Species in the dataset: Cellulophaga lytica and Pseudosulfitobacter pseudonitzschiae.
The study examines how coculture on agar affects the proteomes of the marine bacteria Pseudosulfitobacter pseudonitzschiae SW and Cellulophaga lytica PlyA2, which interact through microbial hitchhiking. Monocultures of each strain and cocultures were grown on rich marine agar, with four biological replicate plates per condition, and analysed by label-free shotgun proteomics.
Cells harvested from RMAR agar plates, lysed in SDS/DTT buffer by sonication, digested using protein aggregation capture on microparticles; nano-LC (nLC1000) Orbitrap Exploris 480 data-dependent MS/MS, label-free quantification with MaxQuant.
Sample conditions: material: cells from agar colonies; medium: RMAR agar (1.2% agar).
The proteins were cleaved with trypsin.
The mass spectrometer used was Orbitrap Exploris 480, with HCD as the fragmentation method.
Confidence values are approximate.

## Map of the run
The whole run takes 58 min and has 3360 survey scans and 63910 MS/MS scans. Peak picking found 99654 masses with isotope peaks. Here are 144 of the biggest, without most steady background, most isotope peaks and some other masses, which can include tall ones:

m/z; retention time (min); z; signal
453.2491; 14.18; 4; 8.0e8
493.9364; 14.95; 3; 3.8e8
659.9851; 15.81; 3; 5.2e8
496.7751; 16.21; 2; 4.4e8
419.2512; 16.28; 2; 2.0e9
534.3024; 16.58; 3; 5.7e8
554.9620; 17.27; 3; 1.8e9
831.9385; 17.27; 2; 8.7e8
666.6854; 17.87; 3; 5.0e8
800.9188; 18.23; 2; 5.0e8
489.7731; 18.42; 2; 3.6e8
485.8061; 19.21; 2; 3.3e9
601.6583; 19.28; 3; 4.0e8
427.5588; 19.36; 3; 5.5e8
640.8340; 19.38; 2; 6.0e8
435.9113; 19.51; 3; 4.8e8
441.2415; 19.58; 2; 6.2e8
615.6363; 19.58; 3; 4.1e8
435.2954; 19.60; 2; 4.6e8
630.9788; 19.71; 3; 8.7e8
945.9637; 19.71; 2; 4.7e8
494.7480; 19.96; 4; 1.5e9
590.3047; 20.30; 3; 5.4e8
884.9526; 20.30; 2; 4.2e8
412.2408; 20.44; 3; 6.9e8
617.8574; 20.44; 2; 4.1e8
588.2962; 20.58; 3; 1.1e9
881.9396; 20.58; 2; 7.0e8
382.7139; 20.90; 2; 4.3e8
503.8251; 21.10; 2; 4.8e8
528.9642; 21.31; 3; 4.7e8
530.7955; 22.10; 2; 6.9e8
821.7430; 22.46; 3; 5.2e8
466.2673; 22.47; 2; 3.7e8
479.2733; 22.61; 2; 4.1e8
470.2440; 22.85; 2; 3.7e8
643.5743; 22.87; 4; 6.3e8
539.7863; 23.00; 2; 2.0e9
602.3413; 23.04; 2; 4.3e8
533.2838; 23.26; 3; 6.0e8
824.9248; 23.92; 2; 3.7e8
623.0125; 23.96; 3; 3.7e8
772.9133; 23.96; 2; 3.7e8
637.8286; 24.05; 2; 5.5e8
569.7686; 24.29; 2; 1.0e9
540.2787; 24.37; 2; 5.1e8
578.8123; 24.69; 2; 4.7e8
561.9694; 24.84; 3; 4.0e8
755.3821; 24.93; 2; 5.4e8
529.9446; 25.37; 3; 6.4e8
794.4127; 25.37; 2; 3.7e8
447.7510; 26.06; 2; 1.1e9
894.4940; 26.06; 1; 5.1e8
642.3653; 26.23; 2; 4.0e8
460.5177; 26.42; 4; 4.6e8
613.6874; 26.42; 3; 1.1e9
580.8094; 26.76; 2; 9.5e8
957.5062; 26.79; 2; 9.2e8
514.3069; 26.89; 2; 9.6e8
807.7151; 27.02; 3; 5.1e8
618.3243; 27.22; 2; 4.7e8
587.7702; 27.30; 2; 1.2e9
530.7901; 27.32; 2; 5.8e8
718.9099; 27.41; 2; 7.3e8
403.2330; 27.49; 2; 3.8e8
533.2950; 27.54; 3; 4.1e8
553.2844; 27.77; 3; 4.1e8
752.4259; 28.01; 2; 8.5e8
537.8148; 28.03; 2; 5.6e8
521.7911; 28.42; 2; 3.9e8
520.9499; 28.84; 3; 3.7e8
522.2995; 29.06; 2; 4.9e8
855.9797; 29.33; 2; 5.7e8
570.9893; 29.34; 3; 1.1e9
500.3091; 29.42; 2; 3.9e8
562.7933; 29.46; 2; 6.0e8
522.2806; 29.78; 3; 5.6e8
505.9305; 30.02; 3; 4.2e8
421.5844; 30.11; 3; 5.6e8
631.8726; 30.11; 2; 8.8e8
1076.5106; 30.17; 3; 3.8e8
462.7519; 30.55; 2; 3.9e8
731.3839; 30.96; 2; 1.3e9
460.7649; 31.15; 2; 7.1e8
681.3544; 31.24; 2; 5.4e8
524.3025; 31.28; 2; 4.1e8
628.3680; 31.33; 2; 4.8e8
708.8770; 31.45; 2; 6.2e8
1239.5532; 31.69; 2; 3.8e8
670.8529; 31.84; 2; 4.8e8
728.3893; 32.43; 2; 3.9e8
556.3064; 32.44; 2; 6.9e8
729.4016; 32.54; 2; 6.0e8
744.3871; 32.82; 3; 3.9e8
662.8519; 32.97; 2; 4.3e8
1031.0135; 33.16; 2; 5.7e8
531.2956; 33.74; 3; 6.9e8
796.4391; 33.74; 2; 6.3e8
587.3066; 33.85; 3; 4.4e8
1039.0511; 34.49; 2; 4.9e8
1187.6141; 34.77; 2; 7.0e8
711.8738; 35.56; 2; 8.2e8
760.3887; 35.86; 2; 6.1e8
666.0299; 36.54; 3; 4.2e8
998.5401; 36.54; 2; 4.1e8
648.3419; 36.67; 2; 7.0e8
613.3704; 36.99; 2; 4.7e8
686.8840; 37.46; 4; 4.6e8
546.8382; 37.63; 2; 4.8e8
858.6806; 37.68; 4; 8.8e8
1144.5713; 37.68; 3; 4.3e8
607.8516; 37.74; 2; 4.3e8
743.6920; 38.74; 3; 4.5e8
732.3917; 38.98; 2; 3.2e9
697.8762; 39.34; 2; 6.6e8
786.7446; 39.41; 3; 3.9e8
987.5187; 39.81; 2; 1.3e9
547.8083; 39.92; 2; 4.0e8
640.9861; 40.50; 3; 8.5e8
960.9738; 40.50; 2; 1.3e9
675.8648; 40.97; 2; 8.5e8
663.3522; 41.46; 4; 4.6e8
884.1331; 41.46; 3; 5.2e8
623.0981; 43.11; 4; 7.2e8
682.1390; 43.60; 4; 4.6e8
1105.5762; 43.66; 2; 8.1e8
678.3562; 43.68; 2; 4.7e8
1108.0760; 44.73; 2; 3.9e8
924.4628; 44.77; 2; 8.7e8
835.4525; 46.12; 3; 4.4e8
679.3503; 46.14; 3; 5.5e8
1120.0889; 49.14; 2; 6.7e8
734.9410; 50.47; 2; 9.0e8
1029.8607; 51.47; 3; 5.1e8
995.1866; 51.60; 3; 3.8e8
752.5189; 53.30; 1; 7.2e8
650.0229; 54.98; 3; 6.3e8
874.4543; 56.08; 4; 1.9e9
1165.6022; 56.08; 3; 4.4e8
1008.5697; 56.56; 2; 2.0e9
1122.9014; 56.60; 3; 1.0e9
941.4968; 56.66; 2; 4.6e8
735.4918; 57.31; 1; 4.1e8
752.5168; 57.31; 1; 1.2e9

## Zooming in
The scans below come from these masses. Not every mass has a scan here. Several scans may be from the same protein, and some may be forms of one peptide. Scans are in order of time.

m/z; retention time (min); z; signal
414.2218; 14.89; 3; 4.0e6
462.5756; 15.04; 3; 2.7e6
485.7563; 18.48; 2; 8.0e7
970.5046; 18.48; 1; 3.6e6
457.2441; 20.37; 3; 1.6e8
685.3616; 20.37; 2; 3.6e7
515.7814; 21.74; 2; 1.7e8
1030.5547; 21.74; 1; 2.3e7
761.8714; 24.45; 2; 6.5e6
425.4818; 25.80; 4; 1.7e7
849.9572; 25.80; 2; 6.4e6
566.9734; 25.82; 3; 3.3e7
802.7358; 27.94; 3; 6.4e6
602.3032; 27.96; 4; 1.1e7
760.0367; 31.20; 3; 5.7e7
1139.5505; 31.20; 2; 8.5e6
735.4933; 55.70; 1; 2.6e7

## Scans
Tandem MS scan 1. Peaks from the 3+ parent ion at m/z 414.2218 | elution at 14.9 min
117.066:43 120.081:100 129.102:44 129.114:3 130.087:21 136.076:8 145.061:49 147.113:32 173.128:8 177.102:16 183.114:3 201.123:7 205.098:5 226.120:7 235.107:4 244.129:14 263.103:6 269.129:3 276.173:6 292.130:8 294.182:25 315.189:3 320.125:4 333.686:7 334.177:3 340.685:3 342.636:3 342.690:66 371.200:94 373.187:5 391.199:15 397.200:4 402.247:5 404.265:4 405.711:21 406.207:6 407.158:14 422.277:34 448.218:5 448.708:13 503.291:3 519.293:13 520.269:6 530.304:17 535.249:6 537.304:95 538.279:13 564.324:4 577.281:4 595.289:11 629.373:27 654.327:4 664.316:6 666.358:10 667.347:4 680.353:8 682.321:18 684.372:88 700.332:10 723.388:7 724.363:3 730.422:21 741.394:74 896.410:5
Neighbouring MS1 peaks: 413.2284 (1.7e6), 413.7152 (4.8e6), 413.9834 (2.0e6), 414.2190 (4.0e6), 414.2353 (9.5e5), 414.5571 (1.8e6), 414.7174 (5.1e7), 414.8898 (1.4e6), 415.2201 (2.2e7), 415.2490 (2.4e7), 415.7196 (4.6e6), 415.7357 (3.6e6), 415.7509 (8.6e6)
Likeliest peptide: unidentified

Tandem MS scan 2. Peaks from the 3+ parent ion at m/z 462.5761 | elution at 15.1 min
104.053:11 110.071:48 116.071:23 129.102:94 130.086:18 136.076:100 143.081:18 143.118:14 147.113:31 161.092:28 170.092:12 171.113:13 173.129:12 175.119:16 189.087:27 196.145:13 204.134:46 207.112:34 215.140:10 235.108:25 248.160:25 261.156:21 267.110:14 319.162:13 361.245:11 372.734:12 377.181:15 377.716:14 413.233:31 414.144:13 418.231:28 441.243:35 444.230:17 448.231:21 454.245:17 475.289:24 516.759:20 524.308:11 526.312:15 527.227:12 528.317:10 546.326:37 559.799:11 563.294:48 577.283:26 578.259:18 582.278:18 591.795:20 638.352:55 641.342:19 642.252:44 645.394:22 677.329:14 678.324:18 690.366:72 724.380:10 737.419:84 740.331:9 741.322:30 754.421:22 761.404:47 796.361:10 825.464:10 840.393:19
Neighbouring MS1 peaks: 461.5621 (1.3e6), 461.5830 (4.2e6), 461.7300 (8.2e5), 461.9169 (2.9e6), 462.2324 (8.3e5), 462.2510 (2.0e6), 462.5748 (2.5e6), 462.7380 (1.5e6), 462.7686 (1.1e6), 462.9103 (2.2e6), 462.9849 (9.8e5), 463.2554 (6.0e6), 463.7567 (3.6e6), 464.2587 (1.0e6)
Likeliest peptide: HEM[+15.9949]LDVVKVDGK
Estimated confidence: very high
Close rivals: -
From: succinate dehydrogenase (Celly_1407, F0RHX0)
Identified fragments: 129.10 (y1-H2O) | 110.07 (immonium H) | 204.13 (y2) | 642.25 (b5) | 546.33 (y5) | 441.24 (parent-CH4SO^3) | 147.11 (y1) | 741.32 (b6) | 418.23 (y4) | 645.39 (y6) | 591.80 (b10^2) | 840.39 (b7) | 578.26 (b5-CH4SO) | 130.09 (y1-NH3) | 677.33 (b6-CH4SO) | 267.11 (b2) | 319.16 (y3) | 414.14 (b3) | 372.73 (y7^2) | 527.23 (b4) | 104.05 (immonium M) | 528.32 (y5-H2O)
Looks chimeric with: STVNYITK, 2+, precursor 463.25. Ions: 189.09 (b2) | 248.16 (y2) | 361.25 (y3) | 524.31 (y4) | 638.35 (y5) | 737.42 (y6)

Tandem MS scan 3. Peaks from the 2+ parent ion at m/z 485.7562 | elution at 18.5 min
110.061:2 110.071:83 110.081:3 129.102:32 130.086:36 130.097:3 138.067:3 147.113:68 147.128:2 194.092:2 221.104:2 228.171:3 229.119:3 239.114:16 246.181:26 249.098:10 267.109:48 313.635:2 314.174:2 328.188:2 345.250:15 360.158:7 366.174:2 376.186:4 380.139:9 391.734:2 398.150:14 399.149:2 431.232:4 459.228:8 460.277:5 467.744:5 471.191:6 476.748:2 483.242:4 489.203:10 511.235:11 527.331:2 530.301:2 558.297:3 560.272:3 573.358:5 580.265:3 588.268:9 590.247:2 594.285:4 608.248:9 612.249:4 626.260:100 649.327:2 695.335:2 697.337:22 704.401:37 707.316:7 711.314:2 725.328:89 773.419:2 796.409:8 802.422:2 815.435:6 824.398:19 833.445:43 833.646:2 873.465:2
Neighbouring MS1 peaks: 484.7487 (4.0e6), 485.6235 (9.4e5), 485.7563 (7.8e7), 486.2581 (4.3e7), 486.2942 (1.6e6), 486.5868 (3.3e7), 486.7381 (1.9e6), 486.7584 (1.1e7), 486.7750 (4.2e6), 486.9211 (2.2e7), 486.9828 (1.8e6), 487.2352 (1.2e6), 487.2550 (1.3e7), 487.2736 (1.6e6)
Likeliest peptide: HEMLDVVK
Estimated confidence: very high
Close rivals: -
From: succinate dehydrogenase (Celly_1407, F0RHX0)
Identified fragments: 626.26 (b5) | 725.33 (b6) | 110.07 (immonium H) | 147.11 (y1) | 267.11 (b2) | 833.45 (y7) | 704.40 (y6) | 130.09 (y1-NH3) | 129.10 (y1-H2O) | 246.18 (y2) | 697.34 (a6) | 824.40 (b7) | 239.11 (a2) | 345.25 (y3) | 398.15 (b3) | 511.24 (b4) | 249.10 (b2-H2O) | 489.20 (int(EMLD)) | 380.14 (b3-H2O) | 608.25 (b5-H2O) | 459.23 (int(MLDV)) | 360.16 (int(MLD)) | 707.32 (b6-H2O) | 815.44 (y7-H2O) | 573.36 (y5) | 460.28 (y4) | 483.24 (a4) | 228.17 (y2-H2O) | 229.12 (int(LD)) | 476.75 (parent-H2O^2) | 313.64 (b5^2) | 314.17 (int(DVV)) | 328.19 (int(LDV))

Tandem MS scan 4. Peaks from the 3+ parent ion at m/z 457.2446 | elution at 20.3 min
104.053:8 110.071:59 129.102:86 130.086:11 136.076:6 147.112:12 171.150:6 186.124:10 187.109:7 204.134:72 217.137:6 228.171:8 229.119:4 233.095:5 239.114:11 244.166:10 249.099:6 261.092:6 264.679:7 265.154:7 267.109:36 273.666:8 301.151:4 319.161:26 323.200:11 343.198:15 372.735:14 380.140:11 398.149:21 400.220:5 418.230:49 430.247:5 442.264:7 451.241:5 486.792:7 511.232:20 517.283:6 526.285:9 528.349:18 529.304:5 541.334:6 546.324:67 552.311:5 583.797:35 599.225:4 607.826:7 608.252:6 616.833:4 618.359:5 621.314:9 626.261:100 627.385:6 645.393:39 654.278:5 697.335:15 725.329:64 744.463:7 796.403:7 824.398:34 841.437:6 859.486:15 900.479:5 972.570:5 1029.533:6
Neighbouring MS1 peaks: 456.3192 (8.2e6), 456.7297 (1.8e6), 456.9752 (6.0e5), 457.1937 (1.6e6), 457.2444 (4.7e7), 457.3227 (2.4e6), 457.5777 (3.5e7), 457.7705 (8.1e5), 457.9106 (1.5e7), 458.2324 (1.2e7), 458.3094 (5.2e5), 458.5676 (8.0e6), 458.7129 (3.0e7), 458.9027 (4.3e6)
Compared with scan 2, the neutral mass is about 15.99 Da lighter. The peaks in common include that scan's b2, y1, y2, y3, y4, y5, y6 and y7^2. Moved by the same mass: that scan's b3 to 398.15, b4 to 511.23, b5 to 626.26, b6 to 725.33, b7 to 824.40.
Likeliest peptide: HEMLDVVKVDGK
Estimated confidence: very high
Close rivals: -
From: succinate dehydrogenase (Celly_1407, F0RHX0)
Identified fragments: 626.26 (b5) | 129.10 (y1-H2O) | 204.13 (y2) | 546.32 (y5) | 725.33 (b6) | 110.07 (immonium H) | 418.23 (y4) | 645.39 (y6) | 267.11 (b2) | 583.80 (b10^2) | 824.40 (b7) | 319.16 (y3) | 398.15 (b3) | 511.23 (b4) | 697.34 (a6) | 859.49 (y8) | 343.20 (int(KVD)) | 372.74 (y7^2) | 147.11 (y1) | 380.14 (b3-H2O) | 239.11 (a2) | 130.09 (y1-NH3) | 323.20 (y6^2) | 186.12 (y2-H2O) | 526.29 (b9^2) | 273.67 (y5^2) | 104.05 (immonium M) | 228.17 (int(VK)) | 442.26 (int(DVVK)) | 744.46 (y7) | 486.79 (y9^2) | 187.11 (y2-NH3) | 796.40 (a7) | 265.15 (y5-NH3^2) | 607.83 (y11-H2O^2) | 249.10 (b2-H2O) | 608.25 (b5-H2O) | 517.28 (b9-H2O^2) | 261.09 (int(EM)) | 627.39 (y6-H2O) | 400.22 (y4-H2O) | 529.30 (y5-NH3) | 430.25 (y8^2) | 972.57 (y9) | 233.10 (int(EM-CO)) | 451.24 (parent-H2O^3) | 552.31 (y10^2) | 229.12 (int(LD)) | 616.83 (y11^2) | 301.15 (y3-H2O)

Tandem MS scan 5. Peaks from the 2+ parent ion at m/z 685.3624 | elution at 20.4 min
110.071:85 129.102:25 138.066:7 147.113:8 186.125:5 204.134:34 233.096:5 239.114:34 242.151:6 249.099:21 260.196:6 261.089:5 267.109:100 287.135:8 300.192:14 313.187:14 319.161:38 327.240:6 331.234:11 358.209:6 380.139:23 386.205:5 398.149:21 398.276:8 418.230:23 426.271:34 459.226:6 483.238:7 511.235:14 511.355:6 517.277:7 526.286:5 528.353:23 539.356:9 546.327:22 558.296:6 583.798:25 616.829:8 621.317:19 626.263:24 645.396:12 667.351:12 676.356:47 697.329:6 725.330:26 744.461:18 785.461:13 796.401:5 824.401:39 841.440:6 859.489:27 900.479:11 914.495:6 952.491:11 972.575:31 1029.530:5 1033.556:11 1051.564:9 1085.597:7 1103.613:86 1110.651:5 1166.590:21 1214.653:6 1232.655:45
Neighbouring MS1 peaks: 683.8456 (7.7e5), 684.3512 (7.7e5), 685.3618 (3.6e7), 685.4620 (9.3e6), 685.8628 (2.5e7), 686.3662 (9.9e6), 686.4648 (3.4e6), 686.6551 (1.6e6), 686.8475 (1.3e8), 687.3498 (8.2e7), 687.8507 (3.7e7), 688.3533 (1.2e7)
The same neutral mass as scan 4, at another charge and at about the same time. The peaks in common include that scan's y3, y4, y5, y6, y7, y8, y9 and y11^2.
Likeliest peptide: HEMLDVVKVDGK
Estimated confidence: very high
Close rivals: -
From: succinate dehydrogenase (Celly_1407, F0RHX0)
Identified fragments: 267.11 (b2) | 1103.61 (y10) | 110.07 (immonium H) | 676.36 (parent-H2O^2) | 1232.66 (y11) | 824.40 (b7) | 319.16 (y3) | 204.13 (y2) | 239.11 (a2) | 972.58 (y9) | 859.49 (y8) | 725.33 (b6) | 583.80 (b10^2) | 129.10 (y1-H2O) | 626.26 (b5) | 418.23 (y4) | 380.14 (b3-H2O) | 546.33 (y5) | 249.10 (b2-H2O) | 1166.59 (b10) | 398.15 (b3) | 744.46 (y7) | 511.24 (b4) | 645.40 (y6) | 1033.56 (b9-H2O) | 952.49 (b8) | 1051.56 (b9) | 616.83 (y11^2) | 147.11 (y1) | 1085.60 (y10-H2O) | 483.24 (a4) | 517.28 (b9-H2O^2) | 459.23 (int(MLDV)) | 327.24 (int(VVK)) | 1214.65 (y11-H2O) | 526.29 (b9^2) | 796.40 (a7) | 261.09 (int(EM)) | 186.13 (y2-H2O) | 233.10 (int(EM-CO))

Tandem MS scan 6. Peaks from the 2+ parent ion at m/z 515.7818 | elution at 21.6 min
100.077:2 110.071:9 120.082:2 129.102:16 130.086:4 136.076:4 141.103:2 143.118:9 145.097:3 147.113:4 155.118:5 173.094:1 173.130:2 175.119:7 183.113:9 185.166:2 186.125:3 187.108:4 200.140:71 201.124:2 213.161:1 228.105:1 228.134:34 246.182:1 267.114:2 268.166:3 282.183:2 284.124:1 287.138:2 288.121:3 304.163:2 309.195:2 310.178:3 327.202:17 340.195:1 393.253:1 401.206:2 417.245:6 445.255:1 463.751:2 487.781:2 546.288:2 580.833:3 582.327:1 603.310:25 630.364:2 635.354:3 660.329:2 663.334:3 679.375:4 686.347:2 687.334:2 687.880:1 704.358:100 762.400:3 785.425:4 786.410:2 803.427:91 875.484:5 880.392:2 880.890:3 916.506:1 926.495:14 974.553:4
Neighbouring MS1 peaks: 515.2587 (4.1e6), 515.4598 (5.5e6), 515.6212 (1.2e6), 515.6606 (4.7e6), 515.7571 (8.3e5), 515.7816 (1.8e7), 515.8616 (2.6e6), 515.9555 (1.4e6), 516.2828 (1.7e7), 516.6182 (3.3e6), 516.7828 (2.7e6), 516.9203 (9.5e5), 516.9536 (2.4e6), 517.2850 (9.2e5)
Likeliest peptide: NLVTGEIER
Estimated confidence: very high
Close rivals: -
From: succinate dehydrogenase (Celly_1407, F0RHX0)
Identified fragments: 704.36 (y6) | 803.43 (y7) | 200.14 (a2) | 228.13 (b2) | 603.31 (y5) | 327.20 (b3) | 183.11 (int(VT-H2O)) | 175.12 (y1) | 417.25 (y3) | 288.12 (int(TGE)) | 310.18 (b3-NH3) | 309.20 (b3-H2O) | 687.33 (y6-NH3) | 185.17 (int(LV-CO)) | 546.29 (y4) | 401.21 (int(TGEI)) | 201.12 (int(VT)) | 686.35 (y6-H2O) | 173.13 (int(VT-CO)) | 287.14 (y2-NH3) | 304.16 (y2) | 213.16 (int(LV)) | 916.51 (y8)

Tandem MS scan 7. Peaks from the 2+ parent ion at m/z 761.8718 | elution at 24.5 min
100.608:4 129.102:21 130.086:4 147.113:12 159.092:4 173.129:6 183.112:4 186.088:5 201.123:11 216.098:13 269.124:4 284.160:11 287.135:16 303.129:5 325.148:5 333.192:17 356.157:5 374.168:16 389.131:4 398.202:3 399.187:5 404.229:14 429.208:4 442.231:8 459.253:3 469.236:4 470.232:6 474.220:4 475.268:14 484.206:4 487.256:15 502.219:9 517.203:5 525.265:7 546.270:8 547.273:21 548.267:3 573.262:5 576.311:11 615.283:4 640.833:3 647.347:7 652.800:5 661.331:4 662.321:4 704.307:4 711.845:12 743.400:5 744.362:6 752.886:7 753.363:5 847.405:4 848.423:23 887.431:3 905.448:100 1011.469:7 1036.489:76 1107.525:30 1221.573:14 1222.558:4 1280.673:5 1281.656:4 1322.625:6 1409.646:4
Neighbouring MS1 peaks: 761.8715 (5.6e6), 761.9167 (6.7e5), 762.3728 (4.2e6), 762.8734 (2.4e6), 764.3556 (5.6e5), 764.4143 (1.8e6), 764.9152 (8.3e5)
Likeliest peptide: LSTNAMGSNATAAWK
Estimated confidence: very high
Close rivals: -
From: succinate dehydrogenase (Celly_1407, F0RHX0)
Identified fragments: 905.45 (y9) | 1036.49 (y10) | 1107.53 (y11) | 848.42 (y8) | 129.10 (y1-H2O) | 333.19 (y2) | 287.14 (int(TNA)) | 374.17 (int(STNA)) | 487.26 (b5) | 475.27 (y4) | 404.23 (y3) | 1221.57 (y12) | 216.10 (int(TN)) | 147.11 (y1) | 284.16 (b3-H2O) | 576.31 (y5) | 201.12 (b2) | 647.35 (y6) | 744.36 (y7-NH3) | 470.23 (b5-NH3) | 173.13 (a2) | 1322.63 (y13) | 399.19 (b4-NH3) | 186.09 (int(NA)) | 303.13 (int(STN)) | 652.80 (y13-H2O^2) | 753.36 (parent-NH3^2) | 469.24 (b5-H2O) | 159.09 (immonium W) | 269.12 (int(TNA-H2O)) | 130.09 (y1-NH3) | 1409.65 (y14) | 183.11 (b2-H2O) | 398.20 (b4-H2O) | 459.25 (a5) | 887.43 (y9-H2O)

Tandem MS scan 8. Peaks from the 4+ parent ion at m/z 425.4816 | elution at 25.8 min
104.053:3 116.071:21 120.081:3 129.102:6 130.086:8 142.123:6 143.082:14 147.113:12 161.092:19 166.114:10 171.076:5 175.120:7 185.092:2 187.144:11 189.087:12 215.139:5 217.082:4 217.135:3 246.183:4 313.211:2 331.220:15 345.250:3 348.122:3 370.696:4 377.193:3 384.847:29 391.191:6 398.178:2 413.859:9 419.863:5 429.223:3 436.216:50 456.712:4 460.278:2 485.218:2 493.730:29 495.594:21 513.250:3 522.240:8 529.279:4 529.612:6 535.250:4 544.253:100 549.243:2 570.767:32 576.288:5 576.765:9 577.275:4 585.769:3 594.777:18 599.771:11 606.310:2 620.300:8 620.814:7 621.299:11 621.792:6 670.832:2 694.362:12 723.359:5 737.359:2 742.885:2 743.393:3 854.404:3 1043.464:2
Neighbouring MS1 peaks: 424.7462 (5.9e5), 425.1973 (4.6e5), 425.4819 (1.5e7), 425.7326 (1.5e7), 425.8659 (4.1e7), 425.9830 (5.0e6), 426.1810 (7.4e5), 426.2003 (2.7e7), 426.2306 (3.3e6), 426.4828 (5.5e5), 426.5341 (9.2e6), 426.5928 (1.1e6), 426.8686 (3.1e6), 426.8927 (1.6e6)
Compared with scan 3, the neutral mass is about 728.40 Da heavier. The peaks in common include scan 3's y1, y2, y3 and y4.
Likeliest peptide: ITPFNRHEMLDVVK
Estimated confidence: high
Close rivals: -
From: succinate dehydrogenase (Celly_1407, F0RHX0)
Identified fragments: 495.59 (y12^3) | 147.11 (y1) | 694.36 (y11^2) | 187.14 (a2) | 130.09 (y1-NH3) | 129.10 (y1-H2O) | 529.61 (y13^3 iso1) | 215.14 (b2) | 529.28 (y13^3) | 246.18 (y2) | 120.08 (immonium F) | 104.05 (immonium M) | 345.25 (y3) | 743.39 (y12^2 iso1) | 742.89 (y12^2) | 460.28 (y4)

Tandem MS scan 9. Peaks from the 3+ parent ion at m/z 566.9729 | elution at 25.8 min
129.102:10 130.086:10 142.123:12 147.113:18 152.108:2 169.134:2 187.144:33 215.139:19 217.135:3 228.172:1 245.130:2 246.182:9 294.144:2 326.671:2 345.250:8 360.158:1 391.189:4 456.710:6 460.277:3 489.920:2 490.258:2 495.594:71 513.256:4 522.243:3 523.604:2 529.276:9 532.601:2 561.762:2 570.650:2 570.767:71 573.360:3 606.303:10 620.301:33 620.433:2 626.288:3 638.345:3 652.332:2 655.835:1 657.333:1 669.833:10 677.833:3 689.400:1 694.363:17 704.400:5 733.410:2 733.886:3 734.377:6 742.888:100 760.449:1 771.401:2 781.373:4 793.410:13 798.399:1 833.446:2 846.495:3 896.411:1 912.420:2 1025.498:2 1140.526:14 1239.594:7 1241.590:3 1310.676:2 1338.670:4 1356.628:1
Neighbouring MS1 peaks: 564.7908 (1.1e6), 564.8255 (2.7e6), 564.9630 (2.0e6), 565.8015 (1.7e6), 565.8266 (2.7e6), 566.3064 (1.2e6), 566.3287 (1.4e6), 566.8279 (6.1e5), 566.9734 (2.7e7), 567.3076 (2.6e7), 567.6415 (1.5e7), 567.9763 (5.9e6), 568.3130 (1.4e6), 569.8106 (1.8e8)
The same neutral mass as scan 8, at another charge and at about the same time. Recurring here: scan 8's y1, y2, y3, y4, y11^2, y12^2, y12^3 and y13^3.
Likeliest peptide: ITPFNRHEMLDVVK
Estimated confidence: very high
Close rivals: -
From: succinate dehydrogenase (Celly_1407, F0RHX0)
Identified fragments: 742.89 (y12^2) | 495.59 (y12^3) | 187.14 (a2) | 215.14 (b2) | 147.11 (y1) | 694.36 (y11^2) | 793.41 (y13^2) | 129.10 (y1-H2O) | 130.09 (y1-NH3) | 246.18 (y2) | 529.28 (y13^3) | 345.25 (y3) | 734.38 (y12-NH3^2) | 704.40 (y6) | 781.37 (int(PFNRHE)) | 733.89 (y12-H2O^2) | 217.14 (int(PF-CO)) | 460.28 (y4) | 677.83 (b11^2) | 573.36 (y5) | 833.45 (y7) | 652.33 (int(PFNRH)) | 245.13 (int(PF)) | 228.17 (y2-H2O) | 360.16 (int(MLD))

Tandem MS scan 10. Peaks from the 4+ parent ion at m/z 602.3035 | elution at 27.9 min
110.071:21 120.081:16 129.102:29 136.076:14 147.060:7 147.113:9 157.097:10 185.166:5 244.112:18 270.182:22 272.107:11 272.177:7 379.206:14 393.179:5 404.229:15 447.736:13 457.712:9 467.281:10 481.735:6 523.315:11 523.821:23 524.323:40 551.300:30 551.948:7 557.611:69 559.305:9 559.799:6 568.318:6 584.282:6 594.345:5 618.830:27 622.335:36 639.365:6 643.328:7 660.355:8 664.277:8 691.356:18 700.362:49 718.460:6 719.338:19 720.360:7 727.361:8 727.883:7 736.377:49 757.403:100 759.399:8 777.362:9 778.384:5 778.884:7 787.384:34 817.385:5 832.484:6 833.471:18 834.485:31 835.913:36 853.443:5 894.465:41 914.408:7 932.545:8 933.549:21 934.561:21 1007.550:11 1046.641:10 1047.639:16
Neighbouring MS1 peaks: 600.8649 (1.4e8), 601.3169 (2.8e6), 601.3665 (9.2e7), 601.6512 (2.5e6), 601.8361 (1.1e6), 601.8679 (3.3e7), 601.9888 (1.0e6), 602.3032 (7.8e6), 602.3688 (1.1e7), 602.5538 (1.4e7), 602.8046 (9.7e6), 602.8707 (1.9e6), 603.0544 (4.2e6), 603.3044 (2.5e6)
Likeliest peptide: KGAFFANPC[+71.0371]YTQIHPTC[+71.0371]IPR
Estimated confidence: high
Close rivals: -
From: succinate dehydrogenase (Celly_1407, F0RHX0)
Identified fragments: 757.40 (y6) | 557.61 (y13^3) | 736.38 (b7) | 700.36 (y11^2) | 894.47 (y7) | 835.91 (y13^2) | 622.34 (b6) | 787.38 (y12^2) | 551.30 (b5) | 618.83 (y10^2) | 110.07 (immonium H) | 691.36 (y11-H2O^2) | 244.11 (int(PC[+71.0371]-CO)) | 120.08 (b3-H2O^2) | 404.23 (b4) | 379.21 (y6^2) | 136.08 (immonium Y) | 447.74 (y7^2) | 1007.55 (y8) | 272.11 (int(PC[+71.0371])) | 559.31 (y4) | 777.36 (int(PC[+71.0371]YTQI)) | 660.36 (y5) | 664.28 (int(PC[+71.0371]YTQ)) | 778.88 (y12-H2O^2 iso1) | 643.33 (y5-NH3) | 559.80 (y9-NH3^2) | 594.35 (a6) | 393.18 (int(YTQ)) | 778.38 (y12-H2O^2)

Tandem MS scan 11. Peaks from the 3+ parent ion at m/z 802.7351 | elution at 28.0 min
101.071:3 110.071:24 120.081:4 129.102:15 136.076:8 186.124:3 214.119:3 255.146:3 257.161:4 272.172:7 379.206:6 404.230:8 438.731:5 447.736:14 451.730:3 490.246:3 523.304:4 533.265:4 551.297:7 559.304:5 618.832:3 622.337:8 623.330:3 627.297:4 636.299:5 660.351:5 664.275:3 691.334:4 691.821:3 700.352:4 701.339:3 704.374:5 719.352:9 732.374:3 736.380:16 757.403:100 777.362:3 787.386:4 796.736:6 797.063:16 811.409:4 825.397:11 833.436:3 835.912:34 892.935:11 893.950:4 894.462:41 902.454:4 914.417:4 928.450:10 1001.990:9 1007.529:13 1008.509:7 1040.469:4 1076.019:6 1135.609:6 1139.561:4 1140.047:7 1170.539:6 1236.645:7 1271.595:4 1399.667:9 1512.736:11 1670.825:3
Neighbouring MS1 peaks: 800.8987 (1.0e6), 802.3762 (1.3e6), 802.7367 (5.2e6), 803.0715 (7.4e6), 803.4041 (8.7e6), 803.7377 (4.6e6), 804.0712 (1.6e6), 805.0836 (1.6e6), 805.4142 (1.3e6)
The same neutral mass as scan 10, in a different charge state and at about the same time. Shared peaks include that scan's y5, y6, y6^2, y7, y7^2, y10^2, y12^2 and y13^2.
Likeliest peptide: KGAFFANPC[+71.0371]YTQIHPTC[+71.0371]IPR
Estimated confidence: high
Close rivals: -
From: succinate dehydrogenase (Celly_1407, F0RHX0)
Identified fragments: 757.40 (y6) | 894.46 (y7) | 835.91 (y13^2) | 110.07 (immonium H) | 797.06 (parent-NH3^3) | 736.38 (b7) | 447.74 (y7^2) | 825.40 (b14^2) | 892.94 (y14^2) | 1512.74 (b13) | 928.45 (y15^2) | 1001.99 (y16^2) | 719.35 (b7-NH3) | 136.08 (immonium Y) | 622.34 (b6) | 404.23 (b4) | 272.17 (y2) | 1236.65 (y10) | 551.30 (b5) | 1135.61 (y9) | 379.21 (y6^2) | 1170.54 (b10) | 796.74 (parent-H2O^3) | 636.30 (b11^2) | 660.35 (y5) | 438.73 (y7-H2O^2) | 559.30 (y4) | 120.08 (b3-H2O^2) | 523.30 (a5) | 257.16 (b3) | 1139.56 (y19^2) | 787.39 (y12^2) | 1271.60 (b11) | 627.30 (b11-H2O^2) | 777.36 (int(PC[+71.0371]YTQI)) | 618.83 (y10^2) | 255.15 (y2-NH3) | 664.28 (int(PC[+71.0371]YTQ)) | 691.82 (b12-NH3^2) | 101.07 (immonium Q) | 1670.83 (y13) | 833.44 (b8) | 186.12 (b2)

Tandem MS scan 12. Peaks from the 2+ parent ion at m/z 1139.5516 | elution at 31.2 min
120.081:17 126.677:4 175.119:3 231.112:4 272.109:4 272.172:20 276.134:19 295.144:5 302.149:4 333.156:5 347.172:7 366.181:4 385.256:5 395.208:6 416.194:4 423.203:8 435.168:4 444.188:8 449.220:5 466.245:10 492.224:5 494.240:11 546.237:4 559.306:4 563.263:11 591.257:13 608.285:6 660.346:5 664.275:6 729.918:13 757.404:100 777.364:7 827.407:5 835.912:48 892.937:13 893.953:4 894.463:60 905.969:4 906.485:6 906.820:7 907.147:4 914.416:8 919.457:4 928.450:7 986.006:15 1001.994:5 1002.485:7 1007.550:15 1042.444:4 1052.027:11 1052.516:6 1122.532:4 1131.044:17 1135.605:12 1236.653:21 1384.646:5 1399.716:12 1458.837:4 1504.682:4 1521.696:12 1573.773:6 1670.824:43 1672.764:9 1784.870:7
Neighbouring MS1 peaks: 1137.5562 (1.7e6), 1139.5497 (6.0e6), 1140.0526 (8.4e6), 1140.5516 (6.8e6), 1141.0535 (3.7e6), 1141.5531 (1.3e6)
Relative to scan 11, the neutral mass is about 128.09 Da lighter. The peaks in common include that scan's y7, y9, y10, y13, y13^2, y14^2, y15^2 and y16^2. Shifted by that mass: scan 11's b4 to 276.13 (b3 here), b5 to 423.20 (b4 here), b6 to 494.24 (b5 here), b7 to 608.29 (b6 here), b10 to 1042.44 (b9 here).
Likeliest peptide: GAFFANPC[+71.0371]YTQIHPTC[+71.0371]IPR
Estimated confidence: high
Close rivals: -
From: succinate dehydrogenase (Celly_1407, F0RHX0)
Identified fragments: 757.40 (y6) | 894.46 (y7) | 835.91 (y13^2) | 1670.82 (y13) | 1236.65 (y10) | 272.17 (y2) | 276.13 (b3) | 1131.04 (parent-NH3^2) | 120.08 (immonium F) | 1007.55 (y8) | 892.94 (y14^2) | 591.26 (b6-NH3) | 1399.72 (y11) | 1135.61 (y9) | 1521.70 (b13) | 494.24 (b5) | 466.25 (a5) | 423.20 (b4) | 1784.87 (y14) | 777.36 (int(PC[+71.0371]YTQI)) | 928.45 (y15^2) | 608.29 (b6) | 395.21 (a4) | 664.28 (int(PC[+71.0371]YTQ)) | 1573.77 (y12) | 385.26 (y3) | 1001.99 (y16^2) | 660.35 (y5) | 295.14 (int(FF)) | 1384.65 (b12) | 827.41 (y13-NH3^2) | 333.16 (int(FAN)) | 559.31 (y4) | 366.18 (int(AFF)) | 272.11 (int(PC[+71.0371])) | 435.17 (int(PC[+71.0371]Y)) | 1504.68 (b13-NH3) | 1042.44 (b9) | 919.46 (y15-H2O^2) | 175.12 (y1)

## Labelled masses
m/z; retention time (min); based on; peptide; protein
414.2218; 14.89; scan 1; unknown; -
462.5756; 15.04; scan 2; HEM[+15.9949]LDVVKVDGK; succinate dehydrogenase (F0RHX0)
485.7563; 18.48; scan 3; HEMLDVVK; succinate dehydrogenase (F0RHX0)
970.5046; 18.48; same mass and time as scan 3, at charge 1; HEMLDVVK; succinate dehydrogenase (F0RHX0)
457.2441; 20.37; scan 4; HEMLDVVKVDGK; succinate dehydrogenase (F0RHX0)
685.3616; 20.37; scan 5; HEMLDVVKVDGK; succinate dehydrogenase (F0RHX0)
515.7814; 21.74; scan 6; NLVTGEIER; succinate dehydrogenase (F0RHX0)
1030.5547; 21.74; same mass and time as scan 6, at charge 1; NLVTGEIER; succinate dehydrogenase (F0RHX0)
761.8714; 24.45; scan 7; LSTNAMGSNATAAWK; succinate dehydrogenase (F0RHX0)
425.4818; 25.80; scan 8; ITPFNRHEMLDVVK; succinate dehydrogenase (F0RHX0)
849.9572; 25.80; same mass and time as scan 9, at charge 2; ITPFNRHEMLDVVK; succinate dehydrogenase (F0RHX0)
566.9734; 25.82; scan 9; ITPFNRHEMLDVVK; succinate dehydrogenase (F0RHX0)
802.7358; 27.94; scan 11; KGAFFANPC[+71.0371]YTQIHPTC[+71.0371]IPR; succinate dehydrogenase (F0RHX0)
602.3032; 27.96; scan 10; KGAFFANPC[+71.0371]YTQIHPTC[+71.0371]IPR; succinate dehydrogenase (F0RHX0)
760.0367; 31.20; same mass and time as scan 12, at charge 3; GAFFANPC[+71.0371]YTQIHPTC[+71.0371]IPR; succinate dehydrogenase (F0RHX0)
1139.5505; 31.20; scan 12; GAFFANPC[+71.0371]YTQIHPTC[+71.0371]IPR; succinate dehydrogenase (F0RHX0)
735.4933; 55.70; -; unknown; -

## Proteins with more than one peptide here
- Scans 2, 3, 4, 5, 6, 7, 8, 9, 10, 11 and 12: 7 peptides of succinate dehydrogenase (Celly_1407, F0RHX0). These scans cover residues 184-201, 209-217, 236-250 and 254-273 of its 671 residues.